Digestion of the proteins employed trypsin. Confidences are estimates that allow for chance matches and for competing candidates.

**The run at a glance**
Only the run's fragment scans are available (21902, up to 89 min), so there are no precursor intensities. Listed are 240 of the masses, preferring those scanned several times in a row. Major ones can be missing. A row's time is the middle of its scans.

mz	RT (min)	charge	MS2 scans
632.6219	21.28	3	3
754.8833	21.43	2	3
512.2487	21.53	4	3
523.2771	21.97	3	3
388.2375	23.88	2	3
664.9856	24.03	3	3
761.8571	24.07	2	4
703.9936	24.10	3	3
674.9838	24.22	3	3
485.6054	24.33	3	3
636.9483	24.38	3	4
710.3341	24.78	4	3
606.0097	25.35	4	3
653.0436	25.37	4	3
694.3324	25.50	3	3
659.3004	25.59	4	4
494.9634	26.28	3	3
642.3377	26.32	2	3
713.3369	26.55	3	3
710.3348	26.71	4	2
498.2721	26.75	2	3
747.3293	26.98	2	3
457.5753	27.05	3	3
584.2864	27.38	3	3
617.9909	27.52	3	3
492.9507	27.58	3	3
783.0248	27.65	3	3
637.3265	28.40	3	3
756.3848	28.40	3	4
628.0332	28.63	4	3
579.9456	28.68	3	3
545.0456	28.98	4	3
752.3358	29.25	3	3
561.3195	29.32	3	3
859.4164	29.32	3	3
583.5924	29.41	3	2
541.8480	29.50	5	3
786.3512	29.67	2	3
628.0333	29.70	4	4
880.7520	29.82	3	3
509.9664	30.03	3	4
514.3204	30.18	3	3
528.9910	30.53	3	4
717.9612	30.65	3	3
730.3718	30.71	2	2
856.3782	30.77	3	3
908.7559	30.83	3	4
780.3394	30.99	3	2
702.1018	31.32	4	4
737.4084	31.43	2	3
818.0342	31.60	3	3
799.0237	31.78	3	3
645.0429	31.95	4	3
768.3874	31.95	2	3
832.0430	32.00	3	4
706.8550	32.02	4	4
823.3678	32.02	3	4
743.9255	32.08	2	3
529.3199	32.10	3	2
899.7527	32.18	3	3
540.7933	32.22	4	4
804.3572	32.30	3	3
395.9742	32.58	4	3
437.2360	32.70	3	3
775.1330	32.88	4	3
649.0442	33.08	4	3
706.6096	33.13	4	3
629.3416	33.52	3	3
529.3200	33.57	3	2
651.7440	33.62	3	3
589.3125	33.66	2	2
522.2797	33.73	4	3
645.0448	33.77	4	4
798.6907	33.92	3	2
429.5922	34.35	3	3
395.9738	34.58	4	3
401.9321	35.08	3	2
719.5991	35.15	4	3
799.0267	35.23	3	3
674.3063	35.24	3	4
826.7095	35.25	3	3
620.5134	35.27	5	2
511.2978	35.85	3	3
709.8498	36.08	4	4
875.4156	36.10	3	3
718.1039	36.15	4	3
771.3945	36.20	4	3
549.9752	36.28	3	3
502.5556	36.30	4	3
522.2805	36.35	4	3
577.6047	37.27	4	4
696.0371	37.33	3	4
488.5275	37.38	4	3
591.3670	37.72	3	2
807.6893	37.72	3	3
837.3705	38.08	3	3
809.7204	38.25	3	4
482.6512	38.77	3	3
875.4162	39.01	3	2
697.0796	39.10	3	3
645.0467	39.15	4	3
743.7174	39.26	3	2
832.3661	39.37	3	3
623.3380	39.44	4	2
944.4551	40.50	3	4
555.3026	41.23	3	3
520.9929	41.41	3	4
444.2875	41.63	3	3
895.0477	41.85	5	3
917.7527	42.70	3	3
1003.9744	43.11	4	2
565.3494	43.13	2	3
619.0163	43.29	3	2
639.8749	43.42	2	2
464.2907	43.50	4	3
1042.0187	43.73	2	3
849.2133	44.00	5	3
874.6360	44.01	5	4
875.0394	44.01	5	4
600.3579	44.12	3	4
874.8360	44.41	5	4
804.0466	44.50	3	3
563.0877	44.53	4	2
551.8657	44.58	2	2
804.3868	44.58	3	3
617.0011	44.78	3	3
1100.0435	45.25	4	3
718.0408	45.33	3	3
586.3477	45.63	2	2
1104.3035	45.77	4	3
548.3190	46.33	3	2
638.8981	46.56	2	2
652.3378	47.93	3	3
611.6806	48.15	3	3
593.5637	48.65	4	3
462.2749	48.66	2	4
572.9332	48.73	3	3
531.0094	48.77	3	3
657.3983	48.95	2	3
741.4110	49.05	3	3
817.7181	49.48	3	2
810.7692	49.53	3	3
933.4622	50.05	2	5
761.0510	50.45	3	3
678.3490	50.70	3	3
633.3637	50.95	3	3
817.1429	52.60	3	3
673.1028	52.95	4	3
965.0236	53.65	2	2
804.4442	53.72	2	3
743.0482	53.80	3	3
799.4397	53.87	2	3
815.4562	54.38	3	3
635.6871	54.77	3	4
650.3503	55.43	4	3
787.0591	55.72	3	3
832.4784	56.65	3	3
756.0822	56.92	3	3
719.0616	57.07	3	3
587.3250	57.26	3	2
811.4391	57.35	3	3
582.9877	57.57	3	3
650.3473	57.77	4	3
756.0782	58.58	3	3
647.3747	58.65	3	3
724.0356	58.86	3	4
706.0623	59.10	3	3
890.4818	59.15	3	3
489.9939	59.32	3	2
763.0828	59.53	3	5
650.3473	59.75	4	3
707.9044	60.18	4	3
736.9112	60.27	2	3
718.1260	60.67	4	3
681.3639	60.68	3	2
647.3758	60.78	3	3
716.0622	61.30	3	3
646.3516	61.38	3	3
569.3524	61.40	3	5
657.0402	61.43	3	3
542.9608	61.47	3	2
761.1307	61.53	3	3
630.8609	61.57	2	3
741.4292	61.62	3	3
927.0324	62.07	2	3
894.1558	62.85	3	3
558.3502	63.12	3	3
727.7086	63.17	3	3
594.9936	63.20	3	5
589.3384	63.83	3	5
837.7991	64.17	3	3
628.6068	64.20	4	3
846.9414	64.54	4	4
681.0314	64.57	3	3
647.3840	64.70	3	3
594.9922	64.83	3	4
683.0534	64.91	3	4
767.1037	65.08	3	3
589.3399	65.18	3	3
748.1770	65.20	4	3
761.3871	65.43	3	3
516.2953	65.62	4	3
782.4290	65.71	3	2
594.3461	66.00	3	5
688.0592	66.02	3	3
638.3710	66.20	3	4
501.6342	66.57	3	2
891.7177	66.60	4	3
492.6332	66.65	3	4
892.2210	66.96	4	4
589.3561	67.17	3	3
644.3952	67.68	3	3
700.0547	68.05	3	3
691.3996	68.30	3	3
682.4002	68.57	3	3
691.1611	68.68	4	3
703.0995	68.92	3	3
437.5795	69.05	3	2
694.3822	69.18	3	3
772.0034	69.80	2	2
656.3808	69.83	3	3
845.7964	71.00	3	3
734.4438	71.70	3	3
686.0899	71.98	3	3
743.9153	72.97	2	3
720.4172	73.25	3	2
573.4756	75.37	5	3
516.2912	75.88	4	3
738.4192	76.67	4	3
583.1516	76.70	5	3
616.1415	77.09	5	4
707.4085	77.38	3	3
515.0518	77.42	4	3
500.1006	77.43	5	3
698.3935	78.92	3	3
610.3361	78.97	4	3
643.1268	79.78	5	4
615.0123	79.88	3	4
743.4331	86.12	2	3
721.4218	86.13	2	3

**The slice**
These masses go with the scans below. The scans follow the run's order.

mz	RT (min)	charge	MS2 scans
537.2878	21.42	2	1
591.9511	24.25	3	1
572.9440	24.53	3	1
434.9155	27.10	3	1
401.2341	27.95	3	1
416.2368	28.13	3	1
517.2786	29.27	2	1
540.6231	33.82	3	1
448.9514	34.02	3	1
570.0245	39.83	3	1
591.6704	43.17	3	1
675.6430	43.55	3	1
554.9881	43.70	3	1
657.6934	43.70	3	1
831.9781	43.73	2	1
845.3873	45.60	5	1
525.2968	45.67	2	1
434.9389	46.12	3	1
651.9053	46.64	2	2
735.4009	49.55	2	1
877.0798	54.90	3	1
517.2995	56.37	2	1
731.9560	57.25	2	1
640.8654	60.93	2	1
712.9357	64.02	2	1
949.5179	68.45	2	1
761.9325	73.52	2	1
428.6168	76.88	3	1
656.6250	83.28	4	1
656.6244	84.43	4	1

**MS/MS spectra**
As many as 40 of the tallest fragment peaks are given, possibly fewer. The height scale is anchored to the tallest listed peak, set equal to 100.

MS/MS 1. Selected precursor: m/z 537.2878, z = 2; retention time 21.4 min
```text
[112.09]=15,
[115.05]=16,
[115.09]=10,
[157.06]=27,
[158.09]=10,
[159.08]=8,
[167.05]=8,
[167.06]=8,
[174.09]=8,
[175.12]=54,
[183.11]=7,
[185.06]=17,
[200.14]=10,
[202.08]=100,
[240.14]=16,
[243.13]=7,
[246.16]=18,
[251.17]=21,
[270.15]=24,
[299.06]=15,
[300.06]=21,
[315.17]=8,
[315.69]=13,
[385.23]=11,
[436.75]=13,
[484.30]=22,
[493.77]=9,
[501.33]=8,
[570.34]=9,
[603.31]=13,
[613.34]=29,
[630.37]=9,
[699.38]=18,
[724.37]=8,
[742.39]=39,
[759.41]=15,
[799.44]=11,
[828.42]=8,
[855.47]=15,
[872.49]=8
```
Fragment assignments: 202.08: b2, 175.12: y1, 742.39: y6-NH3, 613.34: y5-NH3, 484.30: y4-NH3, 251.17: y4++, 246.16: y2, 185.06: b2-NH3, 759.41: y6, 112.09: Imm-R-NH3, 855.47: y7-NH3, 315.69: y5++, 436.75: y7++, 385.23: y3-NH3, 158.09: y1-NH3, 630.37: y5, 493.77: y8++, 828.42: b7, 174.09: a2, 872.49: y7, 501.33: y4, 315.17: b3, 243.13: internal IE
Ranked matches:
#1 SNIEEVRAR (99%)

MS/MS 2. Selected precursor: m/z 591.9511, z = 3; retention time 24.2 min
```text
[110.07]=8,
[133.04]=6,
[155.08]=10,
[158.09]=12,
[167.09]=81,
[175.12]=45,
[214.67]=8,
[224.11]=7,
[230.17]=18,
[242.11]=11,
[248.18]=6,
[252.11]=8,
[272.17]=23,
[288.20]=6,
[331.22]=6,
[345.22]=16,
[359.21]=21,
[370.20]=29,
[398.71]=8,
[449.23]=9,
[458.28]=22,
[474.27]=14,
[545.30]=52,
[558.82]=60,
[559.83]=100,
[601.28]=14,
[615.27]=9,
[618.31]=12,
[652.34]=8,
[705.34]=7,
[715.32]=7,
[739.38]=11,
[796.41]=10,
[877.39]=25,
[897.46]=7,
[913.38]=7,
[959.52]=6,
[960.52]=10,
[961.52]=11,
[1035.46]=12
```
Fragment assignments: 545.30: y5, 175.12: y1, 370.20: y6++, 877.39: b6, 458.28: b2, 359.21: b1, 230.17: intact tag, 345.22: y3, 474.27: y4, 618.31: b3, 158.09: y1-NH3, 1035.46: b8, 739.38: y6, 796.41: y7, 615.27: b9++, 449.23: y8++, 110.07: Imm-H, 398.71: y7++, 252.11: internal GH(+57.02), 897.46: y8, 715.32: b11++, 705.34: b4, 224.11: internal GH(+57.02)-CO, 331.22: a1, 133.04: Imm-C(cam)
Ranked matches:
#1 (+229.16)-EVC(+57.02)SGDTGH(+57.02)AEAVR (90%)

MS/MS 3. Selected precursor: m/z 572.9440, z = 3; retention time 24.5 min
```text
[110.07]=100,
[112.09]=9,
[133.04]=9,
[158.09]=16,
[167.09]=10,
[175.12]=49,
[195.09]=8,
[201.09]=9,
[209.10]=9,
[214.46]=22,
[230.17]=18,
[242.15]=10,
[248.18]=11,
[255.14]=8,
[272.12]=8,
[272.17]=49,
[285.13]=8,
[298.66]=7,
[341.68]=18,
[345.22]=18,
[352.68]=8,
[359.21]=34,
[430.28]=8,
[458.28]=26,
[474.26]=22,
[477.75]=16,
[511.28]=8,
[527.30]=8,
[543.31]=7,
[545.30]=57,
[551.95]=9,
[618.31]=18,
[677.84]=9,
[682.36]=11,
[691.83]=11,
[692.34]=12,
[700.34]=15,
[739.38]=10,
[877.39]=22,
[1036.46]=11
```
Relative to scan 2, this peptide measures about 57.02 Da lighter. Recurring here: scan 2's b1, b2, b3, b6, y1, y3, y4 and y5. Shifted by that mass, divided by the ion's charge: that scan's y6 to 682.36, y6++ to 341.68, y7 to 739.38.
Fragment assignments: 110.07: Imm-H, 545.30: y5, 175.12: y1, 359.21: b1, 458.28: b2, 877.39: b6, 474.26: y4, 618.31: b3, 341.68: y6++, 230.17: intact tag, 345.22: y3, 158.09: y1-NH3, 682.36: y6, 739.38: y7, 167.09: internal GH-CO, 209.10: internal HA, 112.09: Imm-R-NH3, 201.09: internal AE, 133.04: Imm-C(cam), 272.12: internal AEA, 195.09: internal GH, 430.28: a2
Ranked matches:
#1 (+229.16)-EVC(+57.02)SGDTGHAEAVR (99%)

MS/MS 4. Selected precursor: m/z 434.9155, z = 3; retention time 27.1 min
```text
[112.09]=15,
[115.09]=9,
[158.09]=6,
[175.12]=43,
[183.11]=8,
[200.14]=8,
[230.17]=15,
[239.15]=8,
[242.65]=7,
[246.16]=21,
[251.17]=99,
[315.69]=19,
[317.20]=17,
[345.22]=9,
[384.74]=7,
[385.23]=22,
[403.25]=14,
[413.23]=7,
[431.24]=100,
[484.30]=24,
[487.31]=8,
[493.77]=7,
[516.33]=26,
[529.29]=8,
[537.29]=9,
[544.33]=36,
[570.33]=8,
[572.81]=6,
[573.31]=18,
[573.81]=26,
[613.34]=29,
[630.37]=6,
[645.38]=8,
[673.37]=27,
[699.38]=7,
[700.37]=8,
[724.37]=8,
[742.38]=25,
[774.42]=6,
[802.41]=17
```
Relative to scan 1, this peptide measures about 229.16 Da heavier. The peaks in common include that scan's y1, y2, y4++, y5, y5++ and y8++. Moved by the same mass: that scan's b2 to 431.24, b3 to 544.33.
Fragment assignments: 431.24: b2, 251.17: y4++, 175.12: y1, 544.33: b3, 613.34: y5-NH3, 673.37: b4, 516.33: a3, 742.38: y6-NH3, 484.30: y4-NH3, 385.23: y3-NH3, 246.16: y2, 315.69: y5++, 317.20: b1, 802.41: b5, 112.09: Imm-R-NH3, 230.17: intact tag, 403.25: a2, 529.29: b7++, 645.38: a4, 242.65: y4-NH3++, 413.23: b2-H2O, 493.77: y8++, 158.09: y1-NH3, 774.42: a5, 630.37: y5
Ranked matches:
#1 (+229.16)-SNIEEVRAR (99%)

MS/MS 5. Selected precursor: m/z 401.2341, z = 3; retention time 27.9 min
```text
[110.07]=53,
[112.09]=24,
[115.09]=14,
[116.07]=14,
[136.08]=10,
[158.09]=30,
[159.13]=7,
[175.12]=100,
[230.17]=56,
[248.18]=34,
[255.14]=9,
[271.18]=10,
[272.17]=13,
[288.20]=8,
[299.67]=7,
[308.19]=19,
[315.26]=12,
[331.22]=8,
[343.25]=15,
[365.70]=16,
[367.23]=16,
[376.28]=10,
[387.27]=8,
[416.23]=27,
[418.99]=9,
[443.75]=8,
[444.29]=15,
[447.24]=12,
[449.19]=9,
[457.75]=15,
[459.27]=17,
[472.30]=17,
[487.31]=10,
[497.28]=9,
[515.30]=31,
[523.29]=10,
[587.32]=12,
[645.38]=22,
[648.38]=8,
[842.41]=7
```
Fragment assignments: 175.12: y1, 230.17: intact tag, 158.09: y1-NH3, 112.09: Imm-R-NH3, 308.19: y5++, 459.27: y4, 472.30: b2, 365.70: y6++, 343.25: b1, 457.75: b6++, 315.26: a1, 587.32: b3, 271.18: y2-NH3, 288.20: y2, 299.67: y5-NH3++, 842.41: y7-NH3
Ranked matches:
#1 (+229.16)-IEDRGNLR (99%)

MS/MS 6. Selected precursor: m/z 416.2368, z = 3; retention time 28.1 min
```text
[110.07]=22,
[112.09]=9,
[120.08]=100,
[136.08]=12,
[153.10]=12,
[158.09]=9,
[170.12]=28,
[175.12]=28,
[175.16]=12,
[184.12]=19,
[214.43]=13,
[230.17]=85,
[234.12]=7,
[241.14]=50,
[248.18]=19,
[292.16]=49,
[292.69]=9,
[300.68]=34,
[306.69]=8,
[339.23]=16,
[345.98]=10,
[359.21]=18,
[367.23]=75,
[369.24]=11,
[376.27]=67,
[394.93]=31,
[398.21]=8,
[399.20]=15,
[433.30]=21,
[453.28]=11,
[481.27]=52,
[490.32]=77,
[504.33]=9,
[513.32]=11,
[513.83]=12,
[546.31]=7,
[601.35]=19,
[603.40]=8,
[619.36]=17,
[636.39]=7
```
Fragment assignments: 120.08: Imm-F, 230.17: intact tag, 490.32: y3, 367.23: b1, 376.27: y1, 481.27: b2, 241.14: b2++, 110.07: Imm-H, 433.30: y2, 601.35: y4-H2O, 184.12: b1++, 619.36: y4, 339.23: a1, 453.28: a2
Ranked matches:
#1 (+229.16)-HNFEGGK(+229.16) (99%)

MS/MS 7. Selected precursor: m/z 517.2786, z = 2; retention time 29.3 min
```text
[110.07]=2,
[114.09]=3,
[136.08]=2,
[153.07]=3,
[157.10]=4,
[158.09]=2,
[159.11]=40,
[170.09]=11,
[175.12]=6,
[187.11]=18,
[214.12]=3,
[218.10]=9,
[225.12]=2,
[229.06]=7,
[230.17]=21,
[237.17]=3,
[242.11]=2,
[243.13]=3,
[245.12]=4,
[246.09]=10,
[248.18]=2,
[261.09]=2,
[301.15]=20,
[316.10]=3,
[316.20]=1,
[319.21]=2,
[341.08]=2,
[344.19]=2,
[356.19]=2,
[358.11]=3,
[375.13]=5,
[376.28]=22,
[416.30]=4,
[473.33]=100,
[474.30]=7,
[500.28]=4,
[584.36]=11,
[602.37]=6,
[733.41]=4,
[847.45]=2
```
Fragment assignments: 473.33: y2, 159.11: a2, 376.28: y1, 230.17: intact tag, 301.15: b3, 187.11: b2, 584.36: y3-H2O, 246.09: internal NM, 218.10: internal NM-CO, 602.37: y3, 375.13: internal NME, 733.41: y4, 214.12: internal VN, 847.45: y5, 261.09: internal ME
Ranked matches:
#1 SVNMEPK(+229.16) (90%)

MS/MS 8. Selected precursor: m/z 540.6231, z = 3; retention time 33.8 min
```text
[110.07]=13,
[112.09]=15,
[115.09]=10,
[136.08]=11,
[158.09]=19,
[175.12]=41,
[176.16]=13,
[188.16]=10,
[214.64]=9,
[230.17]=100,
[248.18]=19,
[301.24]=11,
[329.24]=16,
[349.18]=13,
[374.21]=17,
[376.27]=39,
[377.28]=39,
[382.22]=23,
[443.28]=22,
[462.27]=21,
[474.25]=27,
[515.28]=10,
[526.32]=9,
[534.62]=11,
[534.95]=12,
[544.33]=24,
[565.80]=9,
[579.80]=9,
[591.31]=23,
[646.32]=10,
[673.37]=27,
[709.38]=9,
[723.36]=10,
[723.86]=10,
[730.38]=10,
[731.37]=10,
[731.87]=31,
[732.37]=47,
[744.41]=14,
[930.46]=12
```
Fragment assignments: 230.17: intact tag, 175.12: y1, 474.25: y8++, 673.37: b4, 544.33: b3, 591.31: y5, 443.28: b2, 462.27: y4, 158.09: y1-NH3, 374.21: y6++, 329.24: b1, 112.09: Imm-R-NH3, 744.41: b5, 349.18: y3, 534.95: parent-H2O+++ iso1, 930.46: y8-NH3, 534.62: parent-H2O+++, 301.24: a1, 730.38: y6-NH3, 515.28: b7++, 646.32: y11++, 579.80: b8++, 526.32: b3-H2O
Ranked matches:
#1 (+229.16)-VNTEAERELSSR (99%)

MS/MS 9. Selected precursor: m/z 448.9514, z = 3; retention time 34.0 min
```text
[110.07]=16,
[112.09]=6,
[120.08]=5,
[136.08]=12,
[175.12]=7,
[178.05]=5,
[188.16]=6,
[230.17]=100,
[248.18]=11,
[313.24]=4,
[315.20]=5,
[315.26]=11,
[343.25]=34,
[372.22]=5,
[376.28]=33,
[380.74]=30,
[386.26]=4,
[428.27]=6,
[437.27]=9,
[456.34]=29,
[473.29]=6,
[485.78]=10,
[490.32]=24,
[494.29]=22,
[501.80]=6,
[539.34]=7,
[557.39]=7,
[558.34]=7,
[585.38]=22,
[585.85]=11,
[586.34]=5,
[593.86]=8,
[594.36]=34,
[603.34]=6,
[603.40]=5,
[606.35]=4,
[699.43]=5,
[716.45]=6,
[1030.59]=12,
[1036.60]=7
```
Fragment assignments: 230.17: intact tag, 343.25: b1, 376.28: y1, 380.74: y4++, 456.34: b2, 490.32: y2, 585.38: b3, 315.26: a1, 557.39: a3, 501.80: y6++, 428.27: b5++, 473.29: y2-NH3, 112.09: Imm-R-NH3, 372.22: y4-NH3++, 315.20: y3-NH3++
Ranked matches:
#1 (+229.16)-LLENRNK(+229.16) (99%)

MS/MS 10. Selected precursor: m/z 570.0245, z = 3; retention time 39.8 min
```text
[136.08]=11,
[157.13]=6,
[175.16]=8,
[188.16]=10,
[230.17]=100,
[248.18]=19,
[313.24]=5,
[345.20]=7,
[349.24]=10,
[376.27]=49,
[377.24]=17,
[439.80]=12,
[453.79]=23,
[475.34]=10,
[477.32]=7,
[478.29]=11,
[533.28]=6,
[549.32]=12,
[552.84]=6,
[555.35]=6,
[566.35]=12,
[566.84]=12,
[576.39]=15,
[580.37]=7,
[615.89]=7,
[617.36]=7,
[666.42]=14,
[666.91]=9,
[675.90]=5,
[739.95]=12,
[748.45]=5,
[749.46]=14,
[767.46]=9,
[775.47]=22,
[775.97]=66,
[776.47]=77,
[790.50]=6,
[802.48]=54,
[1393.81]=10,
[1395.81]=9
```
Fragment assignments: 230.17: intact tag, 802.48: y5, 376.27: y1, 453.79: b4++, 377.24: b1, 576.39: y3, 666.42: y8++, 566.84: b6++, 549.32: b3, 478.29: b2, 349.24: a1, 475.34: y2, 615.89: y7++, 617.36: b7++, 580.37: y6++
Ranked matches:
#1 (+229.16)-FTAK(+229.16)PETVK(+229.16) (99%)

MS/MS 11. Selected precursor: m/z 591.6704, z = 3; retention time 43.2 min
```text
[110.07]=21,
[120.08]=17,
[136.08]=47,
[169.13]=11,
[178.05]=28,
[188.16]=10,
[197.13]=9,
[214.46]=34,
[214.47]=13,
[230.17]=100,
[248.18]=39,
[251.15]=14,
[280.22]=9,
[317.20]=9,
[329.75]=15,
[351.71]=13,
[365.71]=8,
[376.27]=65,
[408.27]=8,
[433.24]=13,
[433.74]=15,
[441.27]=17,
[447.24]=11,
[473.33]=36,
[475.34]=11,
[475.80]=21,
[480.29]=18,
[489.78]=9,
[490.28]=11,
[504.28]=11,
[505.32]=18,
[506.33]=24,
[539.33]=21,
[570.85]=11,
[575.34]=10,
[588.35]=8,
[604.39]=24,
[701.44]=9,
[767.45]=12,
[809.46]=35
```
Fragment assignments: 230.17: intact tag, 376.27: y1, 136.08: Imm-Y, 604.39: y3, 505.32: y2, 251.15: b2++, 767.45: y4, 447.24: b5++, 365.71: b4++
Ranked matches:
#1 (+229.16)-RDQTYLYVEK(+229.16) (99%)

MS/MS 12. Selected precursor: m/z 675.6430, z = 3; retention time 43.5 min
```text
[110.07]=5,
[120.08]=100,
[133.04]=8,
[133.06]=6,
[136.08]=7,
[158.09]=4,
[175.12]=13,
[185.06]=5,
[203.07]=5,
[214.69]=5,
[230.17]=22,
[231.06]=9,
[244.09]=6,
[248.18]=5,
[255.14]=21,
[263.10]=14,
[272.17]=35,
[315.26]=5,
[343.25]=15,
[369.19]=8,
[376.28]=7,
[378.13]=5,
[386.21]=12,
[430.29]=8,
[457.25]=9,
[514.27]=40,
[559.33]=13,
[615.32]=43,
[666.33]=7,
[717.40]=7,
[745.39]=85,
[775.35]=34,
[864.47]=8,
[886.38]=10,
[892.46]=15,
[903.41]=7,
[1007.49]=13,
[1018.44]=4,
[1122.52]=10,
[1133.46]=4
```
Fragment assignments: 120.08: Imm-F, 745.39: b5, 615.32: y6, 514.27: y5, 272.17: y2, 775.35: y7, 230.17: intact tag, 255.14: y2-NH3, 892.46: b6, 343.25: b1, 263.10: internal FD, 175.12: y1, 559.33: b3, 1007.49: b7, 386.21: y3, 886.38: y8-NH3, 1122.52: b8, 231.06: internal DD, 457.25: y4, 864.47: a6, 430.29: b2, 133.04: Imm-C(cam), 369.19: y3-NH3, 717.40: a5, 903.41: y8, 244.09: internal DQ, 315.26: a1, 203.07: internal DD-CO, 378.13: internal FDD, 1133.46: y10, 1018.44: y9, 158.09: y1-NH3
Ranked matches:
#1 (+229.16)-LSEDAFDDQC(+57.02)TGANPR (99%)

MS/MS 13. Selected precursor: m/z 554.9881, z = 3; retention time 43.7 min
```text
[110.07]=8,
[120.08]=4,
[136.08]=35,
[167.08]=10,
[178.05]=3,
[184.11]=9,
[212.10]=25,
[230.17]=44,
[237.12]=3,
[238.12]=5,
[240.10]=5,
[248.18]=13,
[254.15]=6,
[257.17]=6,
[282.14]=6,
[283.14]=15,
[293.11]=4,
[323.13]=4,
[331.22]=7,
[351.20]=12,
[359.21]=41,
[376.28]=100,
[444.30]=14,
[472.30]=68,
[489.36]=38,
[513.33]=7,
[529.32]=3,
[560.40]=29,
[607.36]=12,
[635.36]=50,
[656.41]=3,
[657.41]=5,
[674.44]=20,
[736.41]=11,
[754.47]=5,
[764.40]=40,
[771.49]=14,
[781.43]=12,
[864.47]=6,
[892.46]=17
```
Fragment assignments: 376.28: y1, 472.30: b2, 635.36: b3, 230.17: intact tag, 359.21: b1, 764.40: b4, 489.36: y2, 136.08: Imm-Y, 560.40: y3, 212.10: internal PN, 674.44: y4, 892.46: b5, 283.14: internal PNA, 444.30: a2, 771.49: y5, 607.36: a3, 736.41: a4, 184.11: internal PN-CO, 331.22: a1, 864.47: a5, 754.47: y5-NH3, 657.41: y4-NH3, 293.11: internal YE
Ranked matches:
#1 (+229.16)-EIYEQPNAIK(+229.16) (99%)

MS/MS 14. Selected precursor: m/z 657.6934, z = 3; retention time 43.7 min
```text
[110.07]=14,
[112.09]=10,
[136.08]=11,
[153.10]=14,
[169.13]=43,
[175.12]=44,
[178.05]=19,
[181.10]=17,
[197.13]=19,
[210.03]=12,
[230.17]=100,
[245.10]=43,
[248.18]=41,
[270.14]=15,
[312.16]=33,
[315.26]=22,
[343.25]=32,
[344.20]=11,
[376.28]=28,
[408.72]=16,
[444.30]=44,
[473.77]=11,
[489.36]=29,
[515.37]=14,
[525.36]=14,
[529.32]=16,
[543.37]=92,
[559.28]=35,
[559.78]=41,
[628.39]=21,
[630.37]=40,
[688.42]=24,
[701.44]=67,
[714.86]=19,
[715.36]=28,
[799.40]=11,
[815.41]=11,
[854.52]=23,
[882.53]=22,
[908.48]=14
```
Fragment assignments: 230.17: intact tag, 543.37: b3, 444.30: b2, 175.12: y1, 559.78: y9++ iso1, 559.28: y9++, 312.16: internal PVD, 343.25: b1, 715.36: y12++ iso1, 854.52: b6, 315.26: a1, 714.86: y12++, 408.72: y6++, 525.36: b3-H2O, 515.37: a3, 344.20: y5++, 112.09: Imm-R-NH3
Ranked matches:
#1 (+229.16)-ITVPVDATEEQVRER (99%)

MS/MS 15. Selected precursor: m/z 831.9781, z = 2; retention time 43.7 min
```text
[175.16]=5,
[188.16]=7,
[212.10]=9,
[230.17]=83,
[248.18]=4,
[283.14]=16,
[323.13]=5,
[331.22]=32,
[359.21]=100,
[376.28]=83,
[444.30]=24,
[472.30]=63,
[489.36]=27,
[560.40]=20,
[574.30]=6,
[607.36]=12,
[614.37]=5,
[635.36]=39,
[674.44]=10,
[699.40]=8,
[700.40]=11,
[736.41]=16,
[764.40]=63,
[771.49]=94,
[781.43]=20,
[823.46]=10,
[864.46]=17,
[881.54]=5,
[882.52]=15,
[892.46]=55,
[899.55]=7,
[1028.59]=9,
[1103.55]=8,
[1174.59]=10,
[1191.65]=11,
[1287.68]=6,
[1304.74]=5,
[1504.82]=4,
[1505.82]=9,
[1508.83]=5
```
The same neutral mass as scan 13, in a different charge state and at about the same time. The peaks in common include that scan's b3, b4, b5, y1, y2, y3, y4 and y5.
Fragment assignments: 359.21: b1, 771.49: y5, 376.28: y1, 230.17: intact tag, 472.30: b2, 764.40: b4, 892.46: b5, 635.36: b3, 331.22: a1, 489.36: y2, 444.30: a2, 560.40: y3, 864.46: a5, 736.41: a4, 283.14: internal PNA, 882.52: y6-NH3, 607.36: a3, 1191.65: y8, 674.44: y4, 823.46: parent-NH3++, 1174.59: b8, 212.10: internal PN, 1028.59: y7, 1103.55: b7, 899.55: y6, 1287.68: b9, 1304.74: y9
Ranked matches:
#1 (+229.16)-EIYEQPNAIK(+229.16) (99%)

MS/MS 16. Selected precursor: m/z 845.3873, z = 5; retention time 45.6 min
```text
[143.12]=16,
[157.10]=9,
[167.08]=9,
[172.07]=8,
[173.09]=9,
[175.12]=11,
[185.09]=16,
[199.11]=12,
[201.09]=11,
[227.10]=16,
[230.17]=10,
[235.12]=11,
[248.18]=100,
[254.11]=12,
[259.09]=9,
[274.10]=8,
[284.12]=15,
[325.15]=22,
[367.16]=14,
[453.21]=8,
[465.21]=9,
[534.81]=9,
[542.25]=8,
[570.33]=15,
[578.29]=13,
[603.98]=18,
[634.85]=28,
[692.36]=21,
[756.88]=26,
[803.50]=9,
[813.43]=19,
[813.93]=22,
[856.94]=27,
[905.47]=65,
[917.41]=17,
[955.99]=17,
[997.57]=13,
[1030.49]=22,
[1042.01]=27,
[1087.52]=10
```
Fragment assignments: none made
Ranked matches: no reliable match

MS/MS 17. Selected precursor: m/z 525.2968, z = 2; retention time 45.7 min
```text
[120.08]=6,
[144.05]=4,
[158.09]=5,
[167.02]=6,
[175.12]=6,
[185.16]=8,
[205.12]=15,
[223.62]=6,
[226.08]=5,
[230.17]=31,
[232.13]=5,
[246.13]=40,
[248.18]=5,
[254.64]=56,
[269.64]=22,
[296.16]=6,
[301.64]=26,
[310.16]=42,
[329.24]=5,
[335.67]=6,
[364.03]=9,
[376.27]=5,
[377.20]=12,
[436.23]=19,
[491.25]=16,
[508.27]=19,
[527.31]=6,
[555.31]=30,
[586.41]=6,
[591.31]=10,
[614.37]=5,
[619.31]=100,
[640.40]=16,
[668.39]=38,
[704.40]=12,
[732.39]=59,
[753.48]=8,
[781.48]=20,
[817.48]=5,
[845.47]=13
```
Fragment assignments: 619.31: b3, 732.39: b4, 668.39: b4-CH4SO, 230.17: intact tag, 555.31: b3-CH4SO, 781.48: b5-CH4SO, 491.25: b2, 205.12: y2, 845.47: b5, 704.40: a4, 377.20: b1, 591.31: a3, 817.48: a5
Ranked matches:
#1 (+229.16)-M(+15.99)NQLLVS (95%)

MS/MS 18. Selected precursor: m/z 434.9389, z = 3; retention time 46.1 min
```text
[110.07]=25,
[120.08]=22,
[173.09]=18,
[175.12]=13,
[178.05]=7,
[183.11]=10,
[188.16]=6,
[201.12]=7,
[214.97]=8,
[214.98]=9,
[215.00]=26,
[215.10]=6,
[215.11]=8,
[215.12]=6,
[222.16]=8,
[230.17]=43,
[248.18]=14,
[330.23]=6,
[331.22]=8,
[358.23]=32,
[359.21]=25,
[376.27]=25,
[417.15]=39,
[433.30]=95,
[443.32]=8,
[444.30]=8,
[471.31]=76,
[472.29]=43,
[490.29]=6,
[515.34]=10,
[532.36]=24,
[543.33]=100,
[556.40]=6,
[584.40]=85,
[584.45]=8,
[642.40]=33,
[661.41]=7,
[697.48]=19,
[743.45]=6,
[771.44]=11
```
Fragment assignments: 543.33: b3, 433.30: y2, 472.29: b2, 230.17: intact tag, 642.40: b4, 359.21: b1, 376.27: y1, 532.36: y3, 771.44: b5, 515.34: a3, 331.22: a1, 444.30: a2, 661.41: y4, 743.45: y5-NH3
Ranked matches:
#1 (+229.16)-ELAVEVGK(+229.16) (99%)

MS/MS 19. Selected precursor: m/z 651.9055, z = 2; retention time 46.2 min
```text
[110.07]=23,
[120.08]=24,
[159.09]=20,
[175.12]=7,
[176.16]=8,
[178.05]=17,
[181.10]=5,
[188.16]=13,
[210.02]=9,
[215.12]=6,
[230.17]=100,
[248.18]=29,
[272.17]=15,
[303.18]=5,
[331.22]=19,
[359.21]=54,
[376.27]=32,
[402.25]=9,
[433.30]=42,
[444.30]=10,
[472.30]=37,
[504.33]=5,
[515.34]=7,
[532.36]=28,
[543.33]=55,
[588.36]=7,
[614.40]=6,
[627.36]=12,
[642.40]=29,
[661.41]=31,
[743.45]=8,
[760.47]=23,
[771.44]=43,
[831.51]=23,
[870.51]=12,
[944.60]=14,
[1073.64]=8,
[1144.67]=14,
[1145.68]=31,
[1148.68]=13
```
Same neutral mass as scan 18, in a different charge state and at about the same time. Recurring here: scan 18's b2, b3, b4, b5, y1, y2, y3 and y4.
Fragment assignments: 230.17: intact tag, 543.33: b3, 359.21: b1, 771.44: b5, 433.30: y2, 472.30: b2, 376.27: y1, 661.41: y4, 642.40: b4, 532.36: y3, 760.47: y5, 831.51: y6, 331.22: a1, 944.60: y7, 870.51: b6, 444.30: a2, 743.45: y5-NH3, 515.34: a3, 614.40: a4
Ranked matches:
#1 (+229.16)-ELAVEVGK(+229.16) (99%)

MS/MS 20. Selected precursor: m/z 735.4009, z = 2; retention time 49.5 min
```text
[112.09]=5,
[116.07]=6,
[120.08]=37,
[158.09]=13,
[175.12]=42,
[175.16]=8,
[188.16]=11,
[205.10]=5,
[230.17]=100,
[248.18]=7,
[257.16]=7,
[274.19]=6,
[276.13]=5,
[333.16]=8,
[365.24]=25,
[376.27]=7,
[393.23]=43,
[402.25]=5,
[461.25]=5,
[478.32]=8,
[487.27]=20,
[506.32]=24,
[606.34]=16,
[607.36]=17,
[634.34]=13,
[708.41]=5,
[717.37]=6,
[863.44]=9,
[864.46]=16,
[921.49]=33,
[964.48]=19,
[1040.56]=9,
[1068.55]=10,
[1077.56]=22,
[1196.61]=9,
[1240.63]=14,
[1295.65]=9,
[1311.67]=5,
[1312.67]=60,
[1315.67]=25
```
Fragment assignments: 230.17: intact tag, 393.23: b1, 175.12: y1, 120.08: Imm-F, 921.49: b6, 365.24: a1, 506.32: b2, 1077.56: y9, 964.48: y8, 607.36: b3, 864.46: b5, 606.34: y5, 158.09: y1-NH3, 1068.55: b7, 1196.61: b8, 1040.56: a7, 863.44: y7, 478.32: a2, 333.16: internal QGF, 257.16: y2-NH3, 274.19: y2, 717.37: y6-NH3, 205.10: internal GF, 402.25: y3, 276.13: internal FQ, 112.09: Imm-R-NH3
Ranked matches:
#1 (+229.16)-YLTEQGFQVR (99%)

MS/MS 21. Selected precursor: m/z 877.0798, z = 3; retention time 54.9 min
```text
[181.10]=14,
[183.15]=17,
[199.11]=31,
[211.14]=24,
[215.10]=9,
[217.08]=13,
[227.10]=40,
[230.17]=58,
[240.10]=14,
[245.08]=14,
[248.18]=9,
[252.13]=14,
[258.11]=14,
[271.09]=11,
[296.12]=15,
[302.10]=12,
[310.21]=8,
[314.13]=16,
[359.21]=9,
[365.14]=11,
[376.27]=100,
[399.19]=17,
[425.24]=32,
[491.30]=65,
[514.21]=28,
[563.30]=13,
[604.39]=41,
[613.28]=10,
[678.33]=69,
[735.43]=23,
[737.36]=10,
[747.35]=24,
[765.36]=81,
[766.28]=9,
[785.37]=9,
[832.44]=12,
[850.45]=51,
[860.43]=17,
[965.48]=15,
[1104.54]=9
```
Fragment assignments: 376.27: y1, 765.36: b5, 678.33: b4, 491.30: y2, 230.17: intact tag, 850.45: y5, 604.39: y3, 227.10: internal PE, 199.11: internal PE-CO, 211.14: internal LP, 747.35: b5-H2O, 735.43: y4, 183.15: internal LP-CO, 860.43: b6-H2O, 314.13: internal PES, 965.48: y6, 296.12: internal PES-H2O, 258.11: internal EQ, 245.08: internal ED, 240.10: internal EQ-H2O, 217.08: internal ES, 563.30: b3, 832.44: y5-H2O, 737.36: a5, 359.21: b1, 1104.54: b8
Ranked matches:
#1 (+229.16)-EGFDSLPESSEQEDDMLDK(+229.16) (99%)

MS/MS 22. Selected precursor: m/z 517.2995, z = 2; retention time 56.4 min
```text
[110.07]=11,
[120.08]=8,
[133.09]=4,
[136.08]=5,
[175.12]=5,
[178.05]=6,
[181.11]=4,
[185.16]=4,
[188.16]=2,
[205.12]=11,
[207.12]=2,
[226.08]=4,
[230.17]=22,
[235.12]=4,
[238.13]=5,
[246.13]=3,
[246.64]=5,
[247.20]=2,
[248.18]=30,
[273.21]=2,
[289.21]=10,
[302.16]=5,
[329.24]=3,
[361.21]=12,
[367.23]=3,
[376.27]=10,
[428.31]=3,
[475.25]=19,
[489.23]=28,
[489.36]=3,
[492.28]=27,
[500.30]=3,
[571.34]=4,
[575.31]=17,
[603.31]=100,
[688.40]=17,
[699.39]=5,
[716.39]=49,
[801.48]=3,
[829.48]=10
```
Relative to scan 17, the neutral mass is about 15.99 Da lighter. Shared peaks include that scan's y2. Moved by the same mass: that scan's b1 to 361.21, b2 to 475.25, b3 to 603.31, b4 to 716.39, b5 to 829.48.
Fragment assignments: 603.31: b3, 716.39: b4, 230.17: intact tag, 475.25: b2, 575.31: a3, 688.40: a4, 361.21: b1, 205.12: y2, 829.48: b5, 801.48: a5
Ranked matches:
#1 (+229.16)-MNQLLVS (90%)

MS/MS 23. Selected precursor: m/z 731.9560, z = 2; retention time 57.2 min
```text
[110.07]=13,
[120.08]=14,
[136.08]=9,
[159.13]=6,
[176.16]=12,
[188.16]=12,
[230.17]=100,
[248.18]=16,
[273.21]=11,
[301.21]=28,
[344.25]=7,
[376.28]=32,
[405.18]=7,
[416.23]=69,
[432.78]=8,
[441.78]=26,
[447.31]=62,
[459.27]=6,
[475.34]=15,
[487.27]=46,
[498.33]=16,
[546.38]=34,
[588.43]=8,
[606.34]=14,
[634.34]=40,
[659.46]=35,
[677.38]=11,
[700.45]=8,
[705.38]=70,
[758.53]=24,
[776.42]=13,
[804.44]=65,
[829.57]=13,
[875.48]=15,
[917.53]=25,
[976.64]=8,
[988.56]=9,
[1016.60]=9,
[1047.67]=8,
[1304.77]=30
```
Fragment assignments: 230.17: intact tag, 705.38: b5, 416.23: b2, 804.44: b6, 447.31: y2, 487.27: b3, 634.34: b4, 659.46: y4, 546.38: y3, 301.21: b1, 917.53: b7, 758.53: y5, 120.08: Imm-F, 606.34: a4, 829.57: y6, 677.38: a5, 273.21: a1, 1016.60: b8, 1047.67: y8, 976.64: y7, 405.18: internal DAFA, 459.27: a3
Ranked matches:
#1 (+229.16)-ADAFAVIVK(+229.16)A (99%)

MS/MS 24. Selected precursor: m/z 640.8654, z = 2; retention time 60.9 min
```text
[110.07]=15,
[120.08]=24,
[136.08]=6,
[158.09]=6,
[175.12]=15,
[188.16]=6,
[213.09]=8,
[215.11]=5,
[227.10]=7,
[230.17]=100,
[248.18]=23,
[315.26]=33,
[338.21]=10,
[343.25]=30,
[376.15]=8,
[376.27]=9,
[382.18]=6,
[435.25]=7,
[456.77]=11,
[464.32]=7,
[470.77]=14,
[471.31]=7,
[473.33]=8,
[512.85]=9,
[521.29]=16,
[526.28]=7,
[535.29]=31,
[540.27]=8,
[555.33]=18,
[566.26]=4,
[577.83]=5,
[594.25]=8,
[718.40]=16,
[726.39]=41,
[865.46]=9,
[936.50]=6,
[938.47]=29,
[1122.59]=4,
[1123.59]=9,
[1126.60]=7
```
Fragment assignments: 230.17: intact tag, 726.39: y6, 315.26: a1, 343.25: b1, 938.47: y8, 120.08: Imm-F, 555.33: b3, 718.40: b4, 175.12: y1, 865.46: b5, 594.25: internal PDYFA, 213.09: internal PD, 376.15: internal PDY, 936.50: b6, 158.09: y1-NH3, 382.18: internal YFA, 136.08: Imm-Y, 215.11: y2-NH3
Ranked matches:
#1 (+229.16)-LPDYFAIGR (99%)

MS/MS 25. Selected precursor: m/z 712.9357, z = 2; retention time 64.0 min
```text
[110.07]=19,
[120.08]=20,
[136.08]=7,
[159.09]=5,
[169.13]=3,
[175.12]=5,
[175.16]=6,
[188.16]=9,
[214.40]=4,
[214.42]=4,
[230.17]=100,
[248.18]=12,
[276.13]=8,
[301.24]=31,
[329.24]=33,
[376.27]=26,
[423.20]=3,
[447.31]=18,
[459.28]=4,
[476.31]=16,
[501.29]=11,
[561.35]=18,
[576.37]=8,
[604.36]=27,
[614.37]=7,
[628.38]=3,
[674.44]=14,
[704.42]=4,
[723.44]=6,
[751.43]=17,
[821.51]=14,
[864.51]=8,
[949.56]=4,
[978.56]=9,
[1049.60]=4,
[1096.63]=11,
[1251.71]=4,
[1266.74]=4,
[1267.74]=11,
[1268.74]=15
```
Fragment assignments: 230.17: intact tag, 329.24: b1, 301.24: a1, 604.36: b3, 376.27: y1, 120.08: Imm-F, 561.35: y3, 447.31: y2, 751.43: b4, 476.31: b2, 674.44: y4, 821.51: y5, 1096.63: y7, 978.56: b6, 864.51: b5, 276.13: internal FQ, 576.37: a3, 723.44: a4, 704.42: parent-NH3++, 1049.60: b7, 949.56: y6, 423.20: internal FQF
Ranked matches:
#1 (+229.16)-VFQFLNAK(+229.16) (99%)

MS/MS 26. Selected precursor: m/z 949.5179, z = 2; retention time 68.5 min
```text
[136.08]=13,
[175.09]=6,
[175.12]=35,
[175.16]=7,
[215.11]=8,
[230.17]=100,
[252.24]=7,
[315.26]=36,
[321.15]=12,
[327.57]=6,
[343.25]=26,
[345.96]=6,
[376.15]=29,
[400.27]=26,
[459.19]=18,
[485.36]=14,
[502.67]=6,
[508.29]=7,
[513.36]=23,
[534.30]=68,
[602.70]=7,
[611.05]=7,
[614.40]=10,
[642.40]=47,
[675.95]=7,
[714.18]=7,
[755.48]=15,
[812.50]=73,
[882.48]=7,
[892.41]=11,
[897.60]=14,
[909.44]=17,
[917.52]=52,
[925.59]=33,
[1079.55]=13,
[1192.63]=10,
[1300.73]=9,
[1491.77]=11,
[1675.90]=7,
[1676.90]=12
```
Fragment assignments: 230.17: intact tag, 812.50: b6, 534.30: y4-CH4SO, 917.52: parent-CH4SO++, 642.40: b4, 315.26: a1, 175.12: y1, 925.59: b7, 376.15: internal PYD, 343.25: b1, 400.27: b2, 513.36: b3, 909.44: y7-CH4SO, 755.48: b5, 485.36: a3, 897.60: a7, 136.08: Imm-Y, 1079.55: y9-CH4SO, 321.15: y2-NH3, 1192.63: y10-CH4SO, 614.40: a4, 1300.73: b10
Ranked matches:
#1 (+229.16)-IGLELGLPYDM(+15.99)LYR (99%)

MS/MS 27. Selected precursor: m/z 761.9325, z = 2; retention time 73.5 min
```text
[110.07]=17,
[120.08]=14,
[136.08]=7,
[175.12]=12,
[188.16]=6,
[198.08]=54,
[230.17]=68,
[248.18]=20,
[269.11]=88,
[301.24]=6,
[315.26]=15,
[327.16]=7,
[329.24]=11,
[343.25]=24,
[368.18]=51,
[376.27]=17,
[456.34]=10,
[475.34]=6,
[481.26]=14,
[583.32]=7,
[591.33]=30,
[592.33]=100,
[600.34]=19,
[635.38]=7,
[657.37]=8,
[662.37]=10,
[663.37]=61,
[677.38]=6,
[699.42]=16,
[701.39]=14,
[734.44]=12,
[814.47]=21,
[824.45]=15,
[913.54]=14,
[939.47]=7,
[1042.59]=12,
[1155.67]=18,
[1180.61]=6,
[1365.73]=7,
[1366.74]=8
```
Fragment assignments: 230.17: intact tag, 343.25: b1, 376.27: y1, 699.42: b4, 824.45: y5, 315.26: a1, 120.08: Imm-F, 456.34: b2, 939.47: y6, 677.38: y4, 1180.61: y8
Ranked matches:
#1 (+229.16)-LLQDFFN(-17.03)GK(+229.16) (40%)
#2 another sequence or form (60%)

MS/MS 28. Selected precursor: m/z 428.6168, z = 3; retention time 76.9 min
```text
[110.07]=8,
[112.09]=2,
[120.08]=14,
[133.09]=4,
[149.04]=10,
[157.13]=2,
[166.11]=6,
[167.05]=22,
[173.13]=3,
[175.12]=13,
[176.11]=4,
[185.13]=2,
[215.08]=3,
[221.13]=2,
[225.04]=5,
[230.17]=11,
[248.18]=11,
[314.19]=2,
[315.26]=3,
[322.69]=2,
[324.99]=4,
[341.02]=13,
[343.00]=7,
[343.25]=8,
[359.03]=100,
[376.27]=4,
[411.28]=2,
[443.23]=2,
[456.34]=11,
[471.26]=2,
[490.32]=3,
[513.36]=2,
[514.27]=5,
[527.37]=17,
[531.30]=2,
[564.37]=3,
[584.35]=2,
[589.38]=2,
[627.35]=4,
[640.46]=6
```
Fragment assignments: 527.37: b3, 175.12: y1, 230.17: intact tag, 456.34: b2, 343.25: b1, 640.46: b4, 166.11: y2++, 514.27: y4-NH3, 627.35: y5-NH3, 315.26: a1, 112.09: Imm-R-NH3, 531.30: y4, 322.69: y5++, 314.19: y2-NH3, 443.23: y3-NH3
Ranked matches:
#1 (+229.16)-LLALLAERR (99%)

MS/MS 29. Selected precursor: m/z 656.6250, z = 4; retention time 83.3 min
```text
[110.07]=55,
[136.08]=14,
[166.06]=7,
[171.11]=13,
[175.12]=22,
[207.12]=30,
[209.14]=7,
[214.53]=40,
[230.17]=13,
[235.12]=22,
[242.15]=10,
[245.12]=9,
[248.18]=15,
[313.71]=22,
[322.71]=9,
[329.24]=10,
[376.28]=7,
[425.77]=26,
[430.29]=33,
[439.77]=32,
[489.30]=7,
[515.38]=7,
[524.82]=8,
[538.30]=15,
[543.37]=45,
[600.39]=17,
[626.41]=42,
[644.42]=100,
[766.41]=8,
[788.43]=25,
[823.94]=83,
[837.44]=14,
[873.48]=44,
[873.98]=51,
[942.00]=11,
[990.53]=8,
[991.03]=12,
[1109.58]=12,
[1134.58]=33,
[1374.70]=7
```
Fragment assignments: 644.42: b4, 823.94: y15++, 110.07: Imm-H, 873.98: y16++ iso1, 543.37: b3, 873.48: y16++, 626.41: b4-H2O, 430.29: b2, 1134.58: y10, 439.77: b6++, 207.12: internal PH-CO, 788.43: y14++, 235.12: internal PH, 175.12: y1, 538.30: y4, 136.08: Imm-Y, 837.44: y7, 171.11: internal VA, 230.17: intact tag, 991.03: y18++ iso1, 942.00: y17++, 329.24: b1, 242.15: internal VAA, 245.12: y2-NH3, 990.53: y18++, 524.82: b8++, 766.41: y6, 1374.70: y12-NH3, 489.30: b7++, 515.38: a3
Ranked matches:
#1 (+229.16)-VTITPHVAAITRPAEAVEYISR (99%)

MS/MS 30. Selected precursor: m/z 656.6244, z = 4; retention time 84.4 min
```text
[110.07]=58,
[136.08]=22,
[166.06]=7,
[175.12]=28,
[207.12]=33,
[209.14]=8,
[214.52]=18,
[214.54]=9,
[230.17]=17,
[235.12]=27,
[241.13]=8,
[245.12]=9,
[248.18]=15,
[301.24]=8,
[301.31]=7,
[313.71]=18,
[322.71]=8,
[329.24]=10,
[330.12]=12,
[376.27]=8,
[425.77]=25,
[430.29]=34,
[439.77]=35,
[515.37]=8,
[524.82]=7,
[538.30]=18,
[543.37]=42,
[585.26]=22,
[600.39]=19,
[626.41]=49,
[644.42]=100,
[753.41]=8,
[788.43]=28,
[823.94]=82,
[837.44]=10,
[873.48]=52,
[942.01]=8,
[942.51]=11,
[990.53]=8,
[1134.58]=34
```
Same precursor as scan 29. Shared peaks include that scan's y4, y7, y10, y14++, y15++, y16++, y17++ and y18++.
Fragment assignments: 644.42: b4, 823.94: y15++, 110.07: Imm-H, 873.48: y16++, 626.41: b4-H2O, 543.37: b3, 439.77: b6++, 430.29: b2, 1134.58: y10, 207.12: internal PH-CO, 175.12: y1, 788.43: y14++, 235.12: internal PH, 136.08: Imm-Y, 538.30: y4, 230.17: intact tag, 942.51: y17++ iso1, 837.44: y7, 329.24: b1, 245.12: y2-NH3, 990.53: y18++, 942.01: y17++, 301.24: a1, 515.37: a3, 524.82: b8++
Ranked matches:
#1 (+229.16)-VTITPHVAAITRPAEAVEYISR (99%)

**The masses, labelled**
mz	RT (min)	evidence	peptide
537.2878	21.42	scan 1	SNIEEVRAR
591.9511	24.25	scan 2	(+229.16)-EVC(+57.02)SGDTGH(+57.02)AEAVR
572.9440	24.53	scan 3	(+229.16)-EVC(+57.02)SGDTGHAEAVR
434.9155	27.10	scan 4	(+229.16)-SNIEEVRAR
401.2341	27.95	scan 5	(+229.16)-IEDRGNLR
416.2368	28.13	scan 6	(+229.16)-HNFEGGK(+229.16)
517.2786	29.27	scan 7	SVNMEPK(+229.16)
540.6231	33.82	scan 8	(+229.16)-VNTEAERELSSR
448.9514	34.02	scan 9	(+229.16)-LLENRNK(+229.16)
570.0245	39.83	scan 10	(+229.16)-FTAK(+229.16)PETVK(+229.16)
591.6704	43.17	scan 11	(+229.16)-RDQTYLYVEK(+229.16)
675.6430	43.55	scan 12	(+229.16)-LSEDAFDDQC(+57.02)TGANPR
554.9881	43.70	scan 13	(+229.16)-EIYEQPNAIK(+229.16)
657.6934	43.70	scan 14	(+229.16)-ITVPVDATEEQVRER
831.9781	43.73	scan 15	(+229.16)-EIYEQPNAIK(+229.16)
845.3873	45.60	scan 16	unknown
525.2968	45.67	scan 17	(+229.16)-M(+15.99)NQLLVS
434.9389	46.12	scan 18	(+229.16)-ELAVEVGK(+229.16)
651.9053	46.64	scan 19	(+229.16)-ELAVEVGK(+229.16)
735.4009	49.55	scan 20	(+229.16)-YLTEQGFQVR
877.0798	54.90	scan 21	(+229.16)-EGFDSLPESSEQEDDMLDK(+229.16)
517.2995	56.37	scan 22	(+229.16)-MNQLLVS
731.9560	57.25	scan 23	(+229.16)-ADAFAVIVK(+229.16)A
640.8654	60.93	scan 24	(+229.16)-LPDYFAIGR
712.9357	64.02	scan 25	(+229.16)-VFQFLNAK(+229.16)
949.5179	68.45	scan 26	(+229.16)-IGLELGLPYDM(+15.99)LYR
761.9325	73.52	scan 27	(+229.16)-LLQDFFN(-17.03)GK(+229.16) (only a guess)
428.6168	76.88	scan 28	(+229.16)-LLALLAERR
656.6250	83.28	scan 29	(+229.16)-VTITPHVAAITRPAEAVEYISR
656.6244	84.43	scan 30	(+229.16)-VTITPHVAAITRPAEAVEYISR